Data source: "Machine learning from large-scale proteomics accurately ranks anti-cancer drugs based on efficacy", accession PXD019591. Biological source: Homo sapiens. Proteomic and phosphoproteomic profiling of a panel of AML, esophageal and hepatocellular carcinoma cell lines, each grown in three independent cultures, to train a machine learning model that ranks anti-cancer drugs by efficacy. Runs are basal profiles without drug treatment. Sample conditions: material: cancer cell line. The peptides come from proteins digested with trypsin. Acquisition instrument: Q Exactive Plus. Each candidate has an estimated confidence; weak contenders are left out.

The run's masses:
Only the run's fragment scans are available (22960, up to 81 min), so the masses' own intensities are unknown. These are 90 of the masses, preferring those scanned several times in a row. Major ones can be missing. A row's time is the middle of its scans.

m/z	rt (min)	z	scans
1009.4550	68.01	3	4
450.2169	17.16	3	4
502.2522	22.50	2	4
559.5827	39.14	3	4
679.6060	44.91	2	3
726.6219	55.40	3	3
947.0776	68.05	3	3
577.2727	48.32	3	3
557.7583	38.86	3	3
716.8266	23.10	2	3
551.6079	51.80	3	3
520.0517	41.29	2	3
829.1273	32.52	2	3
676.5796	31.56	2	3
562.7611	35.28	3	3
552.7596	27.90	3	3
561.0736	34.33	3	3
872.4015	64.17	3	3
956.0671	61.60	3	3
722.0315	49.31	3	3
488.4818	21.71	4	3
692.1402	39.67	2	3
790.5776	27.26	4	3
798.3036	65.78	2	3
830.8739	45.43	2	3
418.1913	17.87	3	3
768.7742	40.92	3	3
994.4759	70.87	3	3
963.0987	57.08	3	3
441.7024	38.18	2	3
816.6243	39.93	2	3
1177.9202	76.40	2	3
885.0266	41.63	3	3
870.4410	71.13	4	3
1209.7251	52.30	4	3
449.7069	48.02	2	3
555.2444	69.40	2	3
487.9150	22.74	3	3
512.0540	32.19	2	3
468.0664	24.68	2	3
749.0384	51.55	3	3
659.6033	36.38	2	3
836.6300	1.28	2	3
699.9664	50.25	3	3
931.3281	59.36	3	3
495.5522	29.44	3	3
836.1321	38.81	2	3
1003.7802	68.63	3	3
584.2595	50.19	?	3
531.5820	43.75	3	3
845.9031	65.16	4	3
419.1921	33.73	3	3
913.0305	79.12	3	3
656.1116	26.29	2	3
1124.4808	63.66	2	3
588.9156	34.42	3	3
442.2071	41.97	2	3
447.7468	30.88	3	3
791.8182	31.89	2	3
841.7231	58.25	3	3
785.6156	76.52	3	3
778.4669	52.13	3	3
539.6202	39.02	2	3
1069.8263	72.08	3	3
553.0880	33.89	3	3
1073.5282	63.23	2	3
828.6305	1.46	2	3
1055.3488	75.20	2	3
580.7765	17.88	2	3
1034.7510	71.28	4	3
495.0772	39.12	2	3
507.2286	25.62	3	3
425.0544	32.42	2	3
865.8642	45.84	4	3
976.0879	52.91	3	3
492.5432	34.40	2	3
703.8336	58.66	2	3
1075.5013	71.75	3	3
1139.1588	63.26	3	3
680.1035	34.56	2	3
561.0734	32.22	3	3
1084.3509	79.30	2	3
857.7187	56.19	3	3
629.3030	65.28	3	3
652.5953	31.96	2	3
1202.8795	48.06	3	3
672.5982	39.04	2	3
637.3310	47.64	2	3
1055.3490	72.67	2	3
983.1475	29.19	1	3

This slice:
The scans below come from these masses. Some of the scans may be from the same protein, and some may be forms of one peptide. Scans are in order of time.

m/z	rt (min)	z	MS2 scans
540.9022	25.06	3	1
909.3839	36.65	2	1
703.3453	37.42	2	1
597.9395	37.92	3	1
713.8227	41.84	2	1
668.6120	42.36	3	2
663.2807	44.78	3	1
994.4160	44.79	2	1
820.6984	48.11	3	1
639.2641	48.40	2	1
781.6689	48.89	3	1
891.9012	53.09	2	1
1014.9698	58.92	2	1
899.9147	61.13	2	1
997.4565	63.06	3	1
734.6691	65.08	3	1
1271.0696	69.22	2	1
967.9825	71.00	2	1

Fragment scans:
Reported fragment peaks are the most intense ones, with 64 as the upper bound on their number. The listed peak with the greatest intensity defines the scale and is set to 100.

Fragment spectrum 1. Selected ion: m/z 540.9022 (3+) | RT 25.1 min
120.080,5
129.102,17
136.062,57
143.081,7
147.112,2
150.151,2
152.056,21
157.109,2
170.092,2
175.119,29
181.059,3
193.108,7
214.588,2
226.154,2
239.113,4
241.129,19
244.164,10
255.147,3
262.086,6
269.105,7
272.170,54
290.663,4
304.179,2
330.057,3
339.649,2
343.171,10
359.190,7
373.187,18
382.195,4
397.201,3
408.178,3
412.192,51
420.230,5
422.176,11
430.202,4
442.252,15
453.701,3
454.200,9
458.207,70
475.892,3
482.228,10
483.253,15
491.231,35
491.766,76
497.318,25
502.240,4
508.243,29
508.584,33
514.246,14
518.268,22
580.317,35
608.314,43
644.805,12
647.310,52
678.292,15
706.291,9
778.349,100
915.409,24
Annotation: y1 = 175.119; y4 = 518.268; y5 = 647.310; y6 = 778.349; y7 = 915.409; y7^2 = 458.207; b3 = 343.171; b6 = 706.291; b7^2 = 422.176; y1-H2O = 157.109; b4-H3PO4 = 412.192; b6-H3PO4 = 608.314; a6 = 678.292; prec-H3PO4^3 = 508.243; int. HM = 269.105
Proposed peptide: RADS[+79.9663]PVHMEQQSR
Probability: 99%
Not ruled out: none

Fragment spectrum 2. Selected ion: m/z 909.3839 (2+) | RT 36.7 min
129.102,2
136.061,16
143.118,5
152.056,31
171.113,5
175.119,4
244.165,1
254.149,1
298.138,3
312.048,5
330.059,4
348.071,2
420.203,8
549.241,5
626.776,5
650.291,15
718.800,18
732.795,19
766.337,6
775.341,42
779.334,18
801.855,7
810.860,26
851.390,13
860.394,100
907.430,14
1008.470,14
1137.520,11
Annotation: y1 = 175.119; y3 = 420.203; y4 = 549.241; y5 = 650.291; y6 = 779.334; y7 = 907.430; y8 = 1008.470; y9 = 1137.520; y10^2 = 626.776; b2 = 171.113; y12-H3PO4^2 = 718.800; y13-H3PO4^2 = 775.341; y14-H3PO4^2 = 810.860; a2 = 143.118; prec-H3PO4^2 = 860.394
Proposed peptide: VALS[+79.9663]DDETKETENMR
Probability: 99%
Not ruled out: none

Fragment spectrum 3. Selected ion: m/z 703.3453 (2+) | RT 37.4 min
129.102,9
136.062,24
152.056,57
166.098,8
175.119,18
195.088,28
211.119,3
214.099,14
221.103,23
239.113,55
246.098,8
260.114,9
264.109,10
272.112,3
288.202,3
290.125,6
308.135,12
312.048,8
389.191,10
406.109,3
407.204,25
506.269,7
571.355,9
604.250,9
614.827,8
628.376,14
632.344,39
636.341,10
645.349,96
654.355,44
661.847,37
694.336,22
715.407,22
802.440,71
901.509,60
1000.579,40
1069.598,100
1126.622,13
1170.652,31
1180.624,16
Annotation: y1 = 175.119; y2 = 288.202; y5 = 571.355; y6 = 628.376; y7 = 715.407; y8 = 802.440; y9 = 901.509; y10 = 1000.579; b2 = 239.113; b3 = 406.109; b5 = 604.250; y11-H3PO4 = 1069.598; y12-H3PO4 = 1170.652; b2-H2O = 221.103; b3-H3PO4 = 308.135; b4-H3PO4 = 407.204; b5-H3PO4 = 506.269; a2 = 211.119; prec-H3PO4^2 = 654.355; prec-H2O^2 = 694.336
Proposed peptide: HTS[+79.9663]VVSSGPSVLR
Probability: 99%
Not ruled out: none

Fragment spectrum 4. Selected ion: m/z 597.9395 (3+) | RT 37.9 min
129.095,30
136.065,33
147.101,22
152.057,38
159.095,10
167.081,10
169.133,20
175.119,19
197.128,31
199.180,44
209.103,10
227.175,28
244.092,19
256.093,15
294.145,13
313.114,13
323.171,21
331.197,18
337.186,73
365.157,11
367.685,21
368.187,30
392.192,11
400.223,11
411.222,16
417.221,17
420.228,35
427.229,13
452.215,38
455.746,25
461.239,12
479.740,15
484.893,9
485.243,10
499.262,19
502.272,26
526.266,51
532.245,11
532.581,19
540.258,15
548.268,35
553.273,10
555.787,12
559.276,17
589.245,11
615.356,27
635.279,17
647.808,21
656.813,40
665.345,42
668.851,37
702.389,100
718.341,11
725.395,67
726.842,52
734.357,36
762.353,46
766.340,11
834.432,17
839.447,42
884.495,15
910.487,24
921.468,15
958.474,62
Annotation: y1 = 175.119; y4 = 502.272; y5 = 615.356; y6 = 702.389; y7 = 839.447; y7^2 = 420.228; y8 = 910.487; y8^2 = 455.746; y10^2 = 555.787; y12^2 = 656.813; y4-NH3 = 485.243; y7-H2O^2 = 411.222; y12-H2O^2 = 647.808; y14-H3PO4^2 = 726.842
Proposed peptide: QLS[+79.9663]ADSAEAHSLNVNR
Probability: 65%
Not ruled out: QLSADS[+79.9663]AEAHSLNVNR, probability 35%
Same sequence; the site is what is uncertain.

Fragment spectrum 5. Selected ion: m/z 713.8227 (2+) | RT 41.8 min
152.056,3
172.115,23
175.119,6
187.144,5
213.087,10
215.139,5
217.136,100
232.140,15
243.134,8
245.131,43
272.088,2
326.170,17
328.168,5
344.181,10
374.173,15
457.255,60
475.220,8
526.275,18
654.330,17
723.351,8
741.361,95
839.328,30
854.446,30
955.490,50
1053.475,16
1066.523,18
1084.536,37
Annotation: y1 = 175.119; y2 = 232.140; y4 = 457.255; y9 = 1053.475; b2 = 245.131; b3 = 374.173; b4 = 475.220; y5-H3PO4 = 526.275; y6-H3PO4 = 654.330; y7-H3PO4 = 741.361; y8-H3PO4 = 854.446; y9-H3PO4 = 955.490; y10-H3PO4 = 1084.536; a2 = 217.136; int. TL-CO = 187.144; int. TL = 215.139; int. LE = 243.134; int. LET-H2O = 326.170; int. LET = 344.181
Proposed peptide: MLETLSQS[+79.9663]PQGR
Probability: 98%
Not ruled out: none

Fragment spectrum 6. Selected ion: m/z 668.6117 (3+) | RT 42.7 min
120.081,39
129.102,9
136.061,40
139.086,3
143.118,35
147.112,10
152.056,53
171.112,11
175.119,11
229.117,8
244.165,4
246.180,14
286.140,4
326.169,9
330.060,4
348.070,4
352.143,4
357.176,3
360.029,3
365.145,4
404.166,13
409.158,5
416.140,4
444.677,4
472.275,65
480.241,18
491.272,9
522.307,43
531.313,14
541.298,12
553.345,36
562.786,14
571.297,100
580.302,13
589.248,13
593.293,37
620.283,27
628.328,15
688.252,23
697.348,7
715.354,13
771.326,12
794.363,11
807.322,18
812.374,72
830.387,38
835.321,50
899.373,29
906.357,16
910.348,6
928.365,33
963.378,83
Annotation: y1 = 147.112; y2 = 246.180; y4 = 472.275; y8 = 928.365; b3 = 416.140; b7 = 688.252; b8 = 835.321; b9 = 906.357; b10 = 963.378; y1-H2O = 129.102; y5-H3PO4 = 541.298; y6-H3PO4 = 628.328; y7-H3PO4 = 715.354; y8-H3PO4 = 830.387; y8-H2O = 910.348; b3-CH4SO = 352.143; b8-CH4SO = 771.326; b8-H2O^2 = 409.158; b9-H2O^2 = 444.677; a8 = 807.322; int. GID = 286.140; int. PEV = 326.169; int. AGID = 357.176; imm(F) = 120.081
Proposed peptide: M[+15.9949]MHGGTGFAGIDSSS[+79.9663]PEVK
Probability: 95%
Not ruled out: none

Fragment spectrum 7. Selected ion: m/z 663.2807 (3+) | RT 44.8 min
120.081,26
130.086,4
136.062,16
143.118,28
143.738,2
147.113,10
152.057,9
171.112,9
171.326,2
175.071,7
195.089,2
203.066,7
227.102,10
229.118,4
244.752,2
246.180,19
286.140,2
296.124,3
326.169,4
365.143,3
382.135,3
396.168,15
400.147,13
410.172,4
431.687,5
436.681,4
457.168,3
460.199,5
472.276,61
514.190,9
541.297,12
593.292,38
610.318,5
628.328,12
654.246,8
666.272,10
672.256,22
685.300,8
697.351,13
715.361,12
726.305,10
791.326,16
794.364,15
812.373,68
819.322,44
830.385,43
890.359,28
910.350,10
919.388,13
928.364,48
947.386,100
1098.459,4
Against scan 6, this peptide measures about 15.99 Da lighter. Shared peaks include that scan's y1, y2, y4 and y8. Moved by the same mass: scan 6's b3 to 400.147, b7 to 672.256, b8 to 819.322, b9 to 890.359, b10 to 947.386.
Annotation: y1 = 147.113; y2 = 246.180; y4 = 472.276; y6 = 726.305; y8 = 928.364; y10 = 1098.459; b3 = 400.147; b4 = 457.168; b5 = 514.190; b7 = 672.256; b8 = 819.322; b8^2 = 410.172; b9 = 890.359; b10 = 947.386; y1-NH3 = 130.086; y5-H3PO4 = 541.297; y6-H3PO4 = 628.328; y7-H3PO4 = 715.361; y8-H3PO4 = 830.385; y8-H2O = 910.350; b3-H2O = 382.135; b7-H2O = 654.246; b9-H2O^2 = 436.681; b14-H2O^2 = 666.272; a8 = 791.326; a10 = 919.388; int. GI-CO = 143.118; int. GI = 171.112; int. SS = 175.071; int. HG = 195.089; int. DS = 203.066; int. PE = 227.102; int. ID = 229.118; int. GID = 286.140; int. PEV = 326.169; imm(F) = 120.081
Proposed peptide: MMHGGTGFAGIDSSS[+79.9663]PEVK
Probability: 90%
Not ruled out: MMHGGTGFAGIDSS[+79.9663]SPEVK, probability 10%
Same sequence; the site is what is uncertain.

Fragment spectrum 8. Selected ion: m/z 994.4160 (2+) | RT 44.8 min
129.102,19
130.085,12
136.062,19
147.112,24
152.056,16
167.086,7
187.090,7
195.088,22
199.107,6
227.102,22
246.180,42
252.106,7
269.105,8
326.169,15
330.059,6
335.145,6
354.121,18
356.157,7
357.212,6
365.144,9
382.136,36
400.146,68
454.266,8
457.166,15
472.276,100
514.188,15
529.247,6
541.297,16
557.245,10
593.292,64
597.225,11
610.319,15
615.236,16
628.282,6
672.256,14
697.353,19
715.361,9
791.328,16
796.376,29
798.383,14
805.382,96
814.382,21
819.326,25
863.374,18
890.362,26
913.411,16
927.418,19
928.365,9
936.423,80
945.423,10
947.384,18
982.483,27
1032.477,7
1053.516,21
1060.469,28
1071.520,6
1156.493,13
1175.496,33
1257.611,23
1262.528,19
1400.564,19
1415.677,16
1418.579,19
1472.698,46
Same neutral mass as scan 7, in a different charge state and at about the same time. The peaks in common include scan 7's b7, b8, b9, b10, y1, y2, y4 and y8.
Annotation: y1 = 147.112; y2 = 246.180; y4 = 472.276; y8 = 928.365; y17^2 = 863.374; b3 = 400.146; b4 = 457.166; b5 = 514.188; b6 = 615.236; b7 = 672.256; b8 = 819.326; b9 = 890.362; b10 = 947.384; b11 = 1060.469; b12 = 1175.496; b13 = 1262.528; y1-H2O = 129.102; y1-NH3 = 130.085; y3-H2O = 357.212; y4-H2O = 454.266; y5-H3PO4 = 541.297; y7-H3PO4 = 715.361; y11-H3PO4 = 1071.520; y17-H3PO4^2 = 814.382; b3-H2O = 382.136; b6-H2O = 597.225; b15-H3PO4 = 1418.579; a8 = 791.328; a11 = 1032.477; prec-H3PO4^2 = 945.423; int. HG = 195.088; int. PE-CO = 199.107; int. PE = 227.102; int. HGG = 252.106; int. MH = 269.105; int. PEV = 326.169
Proposed peptide: MMHGGTGFAGIDSSS[+79.9663]PEVK
Probability: 95%
Not ruled out: none

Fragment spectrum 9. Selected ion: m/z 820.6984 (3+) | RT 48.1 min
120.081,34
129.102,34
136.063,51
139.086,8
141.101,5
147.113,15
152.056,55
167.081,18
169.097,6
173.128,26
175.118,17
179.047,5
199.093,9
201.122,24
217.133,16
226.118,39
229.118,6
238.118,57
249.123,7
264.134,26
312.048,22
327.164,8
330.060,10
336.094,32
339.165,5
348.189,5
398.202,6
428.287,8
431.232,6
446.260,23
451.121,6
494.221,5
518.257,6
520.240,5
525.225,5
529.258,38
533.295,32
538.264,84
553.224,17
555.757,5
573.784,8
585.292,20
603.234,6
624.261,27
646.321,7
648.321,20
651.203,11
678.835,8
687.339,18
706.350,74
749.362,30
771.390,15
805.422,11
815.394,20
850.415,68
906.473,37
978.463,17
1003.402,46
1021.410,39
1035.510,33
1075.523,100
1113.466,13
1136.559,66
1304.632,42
Annotation: y1 = 147.113; y4 = 446.260; y5 = 533.295; y6 = 648.321; y7 = 749.362; y8 = 850.415; y9 = 978.463; y10 = 1075.523; y10^2 = 538.264; y11^2 = 573.784; b2 = 201.122; b3 = 348.189; y1-H2O = 129.102; y10-H2O^2 = 529.258; b4-H2O = 431.232; b5-H3PO4 = 518.257; b6-H3PO4 = 646.321; a2 = 173.128; int. PQT = 327.164; int. APQT = 398.202; imm(F) = 120.081
Proposed peptide: SLFTS[+79.9663]QPSGEAEAPQTTDSPTTK
Probability: 40%
Not ruled out: SLFTSQPS[+79.9663]GEAEAPQTTDSPTTK, probability 40%; SLFT[+79.9663]SQPSGEAEAPQTTDSPTTK, probability 15%
Same sequence; the site is what is uncertain.

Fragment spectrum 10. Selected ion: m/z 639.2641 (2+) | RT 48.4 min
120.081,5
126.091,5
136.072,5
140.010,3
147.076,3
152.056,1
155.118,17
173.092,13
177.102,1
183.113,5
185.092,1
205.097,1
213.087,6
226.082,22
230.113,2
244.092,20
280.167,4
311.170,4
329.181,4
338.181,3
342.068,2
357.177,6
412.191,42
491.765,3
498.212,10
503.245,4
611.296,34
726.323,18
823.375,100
Annotation: y2 = 338.181; y3 = 498.212; y4 = 611.296; y5 = 726.323; y6 = 823.375; y6^2 = 412.191; b3 = 342.068; y8-H3PO4^2 = 503.245; b3-H3PO4 = 244.092; b4-H3PO4 = 357.177; a2 = 147.076; int. PD-CO = 185.092; int. PD = 213.087
Proposed peptide: SSS[+79.9663]LPDIC[+57.0215]YR
Probability: 80%
Not ruled out: SS[+79.9663]SLPDIC[+57.0215]YR, probability 15%; S[+79.9663]SSLPDIC[+57.0215]YR, probability 5%
Same sequence; the site is what is uncertain.

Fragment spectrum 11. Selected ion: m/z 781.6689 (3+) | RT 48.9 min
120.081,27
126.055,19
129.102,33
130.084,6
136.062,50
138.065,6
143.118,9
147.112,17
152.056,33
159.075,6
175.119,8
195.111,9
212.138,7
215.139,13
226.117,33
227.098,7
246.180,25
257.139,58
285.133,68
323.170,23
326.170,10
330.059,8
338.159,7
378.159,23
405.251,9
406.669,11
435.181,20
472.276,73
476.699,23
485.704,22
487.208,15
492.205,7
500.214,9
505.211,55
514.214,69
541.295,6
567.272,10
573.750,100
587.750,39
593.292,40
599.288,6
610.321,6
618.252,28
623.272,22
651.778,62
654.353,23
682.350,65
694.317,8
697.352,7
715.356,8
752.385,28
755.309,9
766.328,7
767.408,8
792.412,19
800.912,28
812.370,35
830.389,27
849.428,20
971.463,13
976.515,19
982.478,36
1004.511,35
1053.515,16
Relative to scan 7, the neutral mass is about 355.16 Da heavier. Shared peaks include that scan's y1, y2 and y4. Moved by the same mass, divided by the ion's charge: that scan's b3 to 755.309 (b6 here), b8^2 to 587.750 (b11^2 here).
Annotation: y1 = 147.112; y2 = 246.180; y4 = 472.276; y15^2 = 766.328; b2 = 285.133; b4 = 487.208; b5 = 618.252; b6 = 755.309; b6^2 = 378.159; b7^2 = 406.669; b8^2 = 435.181; b9^2 = 485.704; b10^2 = 514.214; b11^2 = 587.750; b12^2 = 623.272; b13^2 = 651.778; y1-H2O = 129.102; y5-H3PO4 = 541.295; y7-H3PO4 = 715.356; y8-H3PO4 = 830.389; b3-H2O = 338.159; b9-H2O^2 = 476.699; b10-H2O^2 = 505.211; a2 = 257.139; int. GT = 159.075; int. PEV = 326.170; imm(F) = 120.081
Proposed peptide: HFAMMHGGTGFAGIDSSS[+79.9663]PEVK
Probability: 80%
Not ruled out: HFAMMHGGTGFAGIDS[+79.9663]SSPEVK, probability 10%; HFAMMHGGTGFAGIDSS[+79.9663]SPEVK, probability 5%
Same sequence; the site is what is uncertain.

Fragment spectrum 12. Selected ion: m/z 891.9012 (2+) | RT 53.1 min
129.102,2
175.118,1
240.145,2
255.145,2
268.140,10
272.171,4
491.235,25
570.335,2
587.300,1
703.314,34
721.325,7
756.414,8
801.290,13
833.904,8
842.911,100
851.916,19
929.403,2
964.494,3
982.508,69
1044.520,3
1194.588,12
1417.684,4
Annotation: y1 = 175.118; y2 = 272.171; y5 = 570.335; y6 = 756.414; y8 = 982.508; y10 = 1194.588; b2 = 268.140; b7 = 801.290; y2-NH3 = 255.145; y8-H2O = 964.494; y13-H3PO4 = 1417.684; b5-H3PO4 = 491.235; b7-H3PO4 = 703.314; b9-H3PO4 = 929.403; a2 = 240.145; prec-H3PO4^2 = 842.911
Proposed peptide: [-17.0265]-QRPGS[+79.9663]PDPEWGLQPR
Probability: 99%
Not ruled out: none

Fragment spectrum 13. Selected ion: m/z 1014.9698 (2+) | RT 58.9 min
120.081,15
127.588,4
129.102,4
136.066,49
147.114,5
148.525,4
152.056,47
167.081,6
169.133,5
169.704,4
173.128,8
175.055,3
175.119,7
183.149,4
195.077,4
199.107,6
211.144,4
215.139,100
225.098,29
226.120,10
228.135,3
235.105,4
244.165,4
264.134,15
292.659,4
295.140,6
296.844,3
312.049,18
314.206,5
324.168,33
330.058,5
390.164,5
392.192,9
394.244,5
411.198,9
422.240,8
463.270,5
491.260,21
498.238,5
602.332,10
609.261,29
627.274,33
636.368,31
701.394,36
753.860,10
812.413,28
Annotation: y2 = 215.139; y3 = 314.206; y6 = 636.368; b2 = 225.098; b3 = 324.168; b4 = 411.198; b6 = 627.274; b6-H2O = 609.261; int. PI-CO = 183.149; int. PI = 211.144; int. PQ = 226.120; int. QV = 228.135; int. EPY = 390.164; int. PPQV = 422.240
Proposed peptide: SHVSSEPYEPIS[+79.9663]PPQVPV
Probability: 85%
Not ruled out: none

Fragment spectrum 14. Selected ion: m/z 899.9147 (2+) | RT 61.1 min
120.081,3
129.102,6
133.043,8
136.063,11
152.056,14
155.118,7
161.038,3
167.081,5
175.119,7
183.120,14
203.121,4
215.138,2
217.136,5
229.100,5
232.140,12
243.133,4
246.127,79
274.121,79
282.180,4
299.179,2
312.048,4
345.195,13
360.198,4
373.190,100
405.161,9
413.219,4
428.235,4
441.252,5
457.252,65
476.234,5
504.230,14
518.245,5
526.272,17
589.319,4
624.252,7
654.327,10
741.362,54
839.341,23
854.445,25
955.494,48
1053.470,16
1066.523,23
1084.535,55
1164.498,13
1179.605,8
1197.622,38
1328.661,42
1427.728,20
Relative to scan 5, this peptide measures about 372.18 Da heavier. The peaks in common include that scan's y1, y2, y4 and y9.
Annotation: y1 = 175.119; y2 = 232.140; y3 = 360.198; y4 = 457.252; y5 = 624.252; y7 = 839.341; y9 = 1053.470; b2 = 274.121; b3 = 373.190; b4 = 504.230; y5-H3PO4 = 526.272; y6-H3PO4 = 654.327; y7-H3PO4 = 741.362; y8-H3PO4 = 854.445; y9-H3PO4 = 955.494; y10-H3PO4 = 1084.535; y10-H2O = 1164.498; y11-H3PO4 = 1197.622; y12-H3PO4 = 1328.661; y13-H3PO4 = 1427.728; a1 = 133.043; a2 = 246.127; a3 = 345.195; a4 = 476.234; int. TL = 215.138; int. LE = 243.133
Proposed peptide: C[+57.0215]LVMLETLSQS[+79.9663]PQGR
Probability: 99%
Not ruled out: none

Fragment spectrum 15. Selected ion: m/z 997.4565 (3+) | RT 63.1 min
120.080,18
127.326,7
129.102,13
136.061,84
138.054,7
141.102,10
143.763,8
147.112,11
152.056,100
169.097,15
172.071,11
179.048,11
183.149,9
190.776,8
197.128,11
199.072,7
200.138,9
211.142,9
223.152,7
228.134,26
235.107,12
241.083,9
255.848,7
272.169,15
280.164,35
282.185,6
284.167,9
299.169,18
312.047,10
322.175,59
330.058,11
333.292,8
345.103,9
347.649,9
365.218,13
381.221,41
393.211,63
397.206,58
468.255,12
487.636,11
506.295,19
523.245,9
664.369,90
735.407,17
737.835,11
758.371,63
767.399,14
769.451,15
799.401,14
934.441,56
Annotation: y1 = 147.112; y2 = 284.167; y3 = 381.221; y4 = 468.255; y6 = 664.369; y7 = 735.407; y14^2 = 758.371; b3 = 322.175; b4 = 393.211; b5 = 506.295; y1-H2O = 129.102; y18-H3PO4^2 = 934.441; a2 = 197.128; a4 = 365.218; int. PA-CO = 141.102; int. PA = 169.097; int. LP-CO = 183.149; int. LP = 211.142; int. PALD = 397.206; int. PPAQE = 523.245
Proposed peptide: [-17.0265]-QLPALDGSLM[+15.9949]GPES[+79.9663]PPAQEEEAPVSPHK
Probability: 85%
Not ruled out: none

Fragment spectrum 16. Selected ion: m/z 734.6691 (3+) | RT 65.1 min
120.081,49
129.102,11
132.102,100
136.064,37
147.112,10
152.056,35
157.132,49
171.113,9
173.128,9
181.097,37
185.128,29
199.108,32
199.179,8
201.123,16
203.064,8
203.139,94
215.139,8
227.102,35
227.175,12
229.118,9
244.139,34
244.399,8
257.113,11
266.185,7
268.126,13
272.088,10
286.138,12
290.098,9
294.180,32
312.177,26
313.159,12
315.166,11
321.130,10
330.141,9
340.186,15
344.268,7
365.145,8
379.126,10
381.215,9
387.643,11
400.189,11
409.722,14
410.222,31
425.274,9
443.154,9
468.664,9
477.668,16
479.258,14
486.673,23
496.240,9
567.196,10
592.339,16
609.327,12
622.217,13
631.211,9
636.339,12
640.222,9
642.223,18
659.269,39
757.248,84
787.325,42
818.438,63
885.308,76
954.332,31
Annotation: y1 = 132.102; y2 = 203.139; b2 = 244.139; b6 = 642.223; b7 = 757.248; b7^2 = 379.126; b8 = 885.308; b8^2 = 443.154; b9^2 = 486.673; b12^2 = 631.211; y2-H2O = 185.128; b3-H3PO4 = 313.159; b4-H3PO4 = 400.189; b5-H2O = 567.196; b7-H3PO4 = 659.269; b7-H3PO4^2 = 330.141; b8-H3PO4 = 787.325; b9-H2O = 954.332; b9-H2O^2 = 477.668; b12-H2O^2 = 622.217; int. PT-CO = 171.113; int. SL-CO = 173.128; int. PT-H2O = 181.097; int. PT = 199.108; int. LL-CO = 199.179; int. SL = 201.123; int. SD = 203.064; int. TL = 215.139; int. LL = 227.175; int. SPT-H2O = 268.126; int. SSD-H2O = 272.088; int. SPT = 286.138; int. SSD = 290.098; int. SLN = 315.166; int. PTLL = 425.274
Proposed peptide: RSS[+79.9663]SSGDQSSDSLNSPTLLAL
Probability: 55%
Not ruled out: RSSS[+79.9663]SGDQSSDSLNSPTLLAL, probability 20%; RSSSS[+79.9663]GDQSSDSLNSPTLLAL, probability 10%; RS[+79.9663]SSSGDQSSDSLNSPTLLAL, probability 10%
Same sequence; the site is what is uncertain.

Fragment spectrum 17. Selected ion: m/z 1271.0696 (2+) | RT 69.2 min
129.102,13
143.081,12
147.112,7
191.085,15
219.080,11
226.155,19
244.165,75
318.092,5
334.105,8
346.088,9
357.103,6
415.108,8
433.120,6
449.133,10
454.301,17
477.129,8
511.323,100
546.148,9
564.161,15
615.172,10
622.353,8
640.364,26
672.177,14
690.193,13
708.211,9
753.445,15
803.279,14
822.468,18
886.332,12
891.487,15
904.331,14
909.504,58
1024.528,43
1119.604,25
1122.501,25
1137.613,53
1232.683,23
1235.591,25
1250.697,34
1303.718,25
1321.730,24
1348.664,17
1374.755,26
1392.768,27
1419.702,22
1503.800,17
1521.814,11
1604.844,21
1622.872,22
Annotation: y1 = 147.112; y2 = 244.165; y4 = 454.301; y5 = 511.323; y6 = 640.364; y7 = 753.445; y10 = 1122.501; y11 = 1235.591; y12 = 1348.664; y13 = 1419.702; b2 = 219.080; b3 = 334.105; b4 = 449.133; b5 = 564.161; b7 = 708.211; y1-H2O = 129.102; y2-H2O = 226.155; y6-H2O = 622.353; y8-H3PO4 = 822.468; y9-H3PO4 = 909.504; y10-H3PO4 = 1024.528; y11-H3PO4 = 1137.613; y12-H3PO4 = 1250.697; y13-H3PO4 = 1321.730; y14-H3PO4 = 1392.768; y15-H3PO4 = 1521.814; y16-H3PO4 = 1622.872; b5-H2O = 546.148; b7-H2O = 690.193; b8-H2O = 803.279; b9-H2O = 904.331; a2 = 191.085; int. AA = 143.081; int. DDS = 318.092; int. DDD = 346.088; int. DDDS = 433.120; int. MDDD = 477.129
Proposed peptide: SMDDDSGLTEAALLDSS[+79.9663]LEGPLPK
Probability: 95%
Not ruled out: SMDDDSGLTEAALLDS[+79.9663]SLEGPLPK, probability 5%
Same sequence; the site is what is uncertain.

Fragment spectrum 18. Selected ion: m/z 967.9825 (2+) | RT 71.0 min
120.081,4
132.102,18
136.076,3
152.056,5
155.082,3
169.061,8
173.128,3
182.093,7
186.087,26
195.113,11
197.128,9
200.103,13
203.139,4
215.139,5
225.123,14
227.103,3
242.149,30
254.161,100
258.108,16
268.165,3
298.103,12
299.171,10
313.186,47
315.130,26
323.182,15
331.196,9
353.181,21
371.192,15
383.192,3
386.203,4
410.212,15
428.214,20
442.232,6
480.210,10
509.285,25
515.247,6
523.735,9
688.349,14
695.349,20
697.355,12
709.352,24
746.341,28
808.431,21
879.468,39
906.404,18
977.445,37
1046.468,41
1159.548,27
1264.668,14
Annotation: y1 = 132.102; y2 = 203.139; y3 = 331.196; b2 = 254.161; b8 = 906.404; b9 = 977.445; b14^2 = 746.341; y3-H2O = 313.186; b3-H3PO4 = 323.182; b4-H3PO4 = 410.212; b5-H3PO4 = 509.285; b7-H3PO4 = 695.349; b8-H3PO4 = 808.431; b9-H3PO4 = 879.468; b10-H2O = 1046.468; b10-H2O^2 = 523.735; b11-H2O = 1159.548; b13-H3PO4 = 1264.668; b14-H3PO4^2 = 697.355; int. GQ = 186.087; int. QA = 200.103; int. LQ = 242.149; int. QE = 258.108; int. LGQ = 299.171; int. GQE = 315.130; int. QEL-H2O = 353.181; int. QEL = 371.192; int. SLGQ = 386.203; int. LGQE = 428.214; int. ELQA = 442.232
Proposed peptide: RPS[+79.9663]SVGELASLGQELQAI
Probability: 75%
Not ruled out: RPSS[+79.9663]VGELASLGQELQAI, probability 25%
Same sequence; the site is what is uncertain.

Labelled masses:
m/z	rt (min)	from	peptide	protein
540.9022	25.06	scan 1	RADS[+79.9663]PVHMEQQSR	MED26
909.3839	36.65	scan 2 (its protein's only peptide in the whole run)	VALS[+79.9663]DDETKETENMR	POLD3 (rests on one peptide)
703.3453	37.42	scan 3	HTS[+79.9663]VVSSGPSVLR	NCOR1
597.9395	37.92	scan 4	QLS[+79.9663]ADSAEAHSLNVNR (site uncertain)	SIK3
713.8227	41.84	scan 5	MLETLSQS[+79.9663]PQGR	PCBP1
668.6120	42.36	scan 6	M[+15.9949]MHGGTGFAGIDSSS[+79.9663]PEVK	PCBP1
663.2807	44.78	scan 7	MMHGGTGFAGIDSSS[+79.9663]PEVK (site uncertain)	PCBP1
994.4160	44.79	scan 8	MMHGGTGFAGIDSSS[+79.9663]PEVK	PCBP1
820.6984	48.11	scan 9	SLFTS[+79.9663]QPSGEAEAPQTTDSPTTK (site uncertain)	PEAK1
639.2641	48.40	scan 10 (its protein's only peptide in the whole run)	SSS[+79.9663]LPDIC[+57.0215]YR (site uncertain)	CNBP (rests on one peptide)
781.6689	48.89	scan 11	HFAMMHGGTGFAGIDSSS[+79.9663]PEVK (site uncertain)	PCBP1
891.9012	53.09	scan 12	[-17.0265]-QRPGS[+79.9663]PDPEWGLQPR	C16orf54
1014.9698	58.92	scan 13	SHVSSEPYEPIS[+79.9663]PPQVPV	NCOR1
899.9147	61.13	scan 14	C[+57.0215]LVMLETLSQS[+79.9663]PQGR	PCBP1
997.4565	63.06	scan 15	[-17.0265]-QLPALDGSLM[+15.9949]GPES[+79.9663]PPAQEEEAPVSPHK	KRI1
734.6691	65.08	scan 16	RSS[+79.9663]SSGDQSSDSLNSPTLLAL (site uncertain)	FOSL2
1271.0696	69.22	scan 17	SMDDDSGLTEAALLDSS[+79.9663]LEGPLPK (site uncertain)	SYMPK
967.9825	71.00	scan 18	RPS[+79.9663]SVGELASLGQELQAI (site uncertain)	WDR62

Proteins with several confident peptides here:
- Scans 3 and 13: 2 peptides of Nuclear receptor corepressor 1 (NCOR1, O75376). These scans cover residues 1448-1460 and 2140-2157 of its 2440 residues.
- Scans 5, 6, 7, 8, 11 and 14: 4 peptides of Poly(rC)-binding protein 1 (PCBP1, Q15365). These scans cover residues 163-177 and 247-268 of its 356 residues.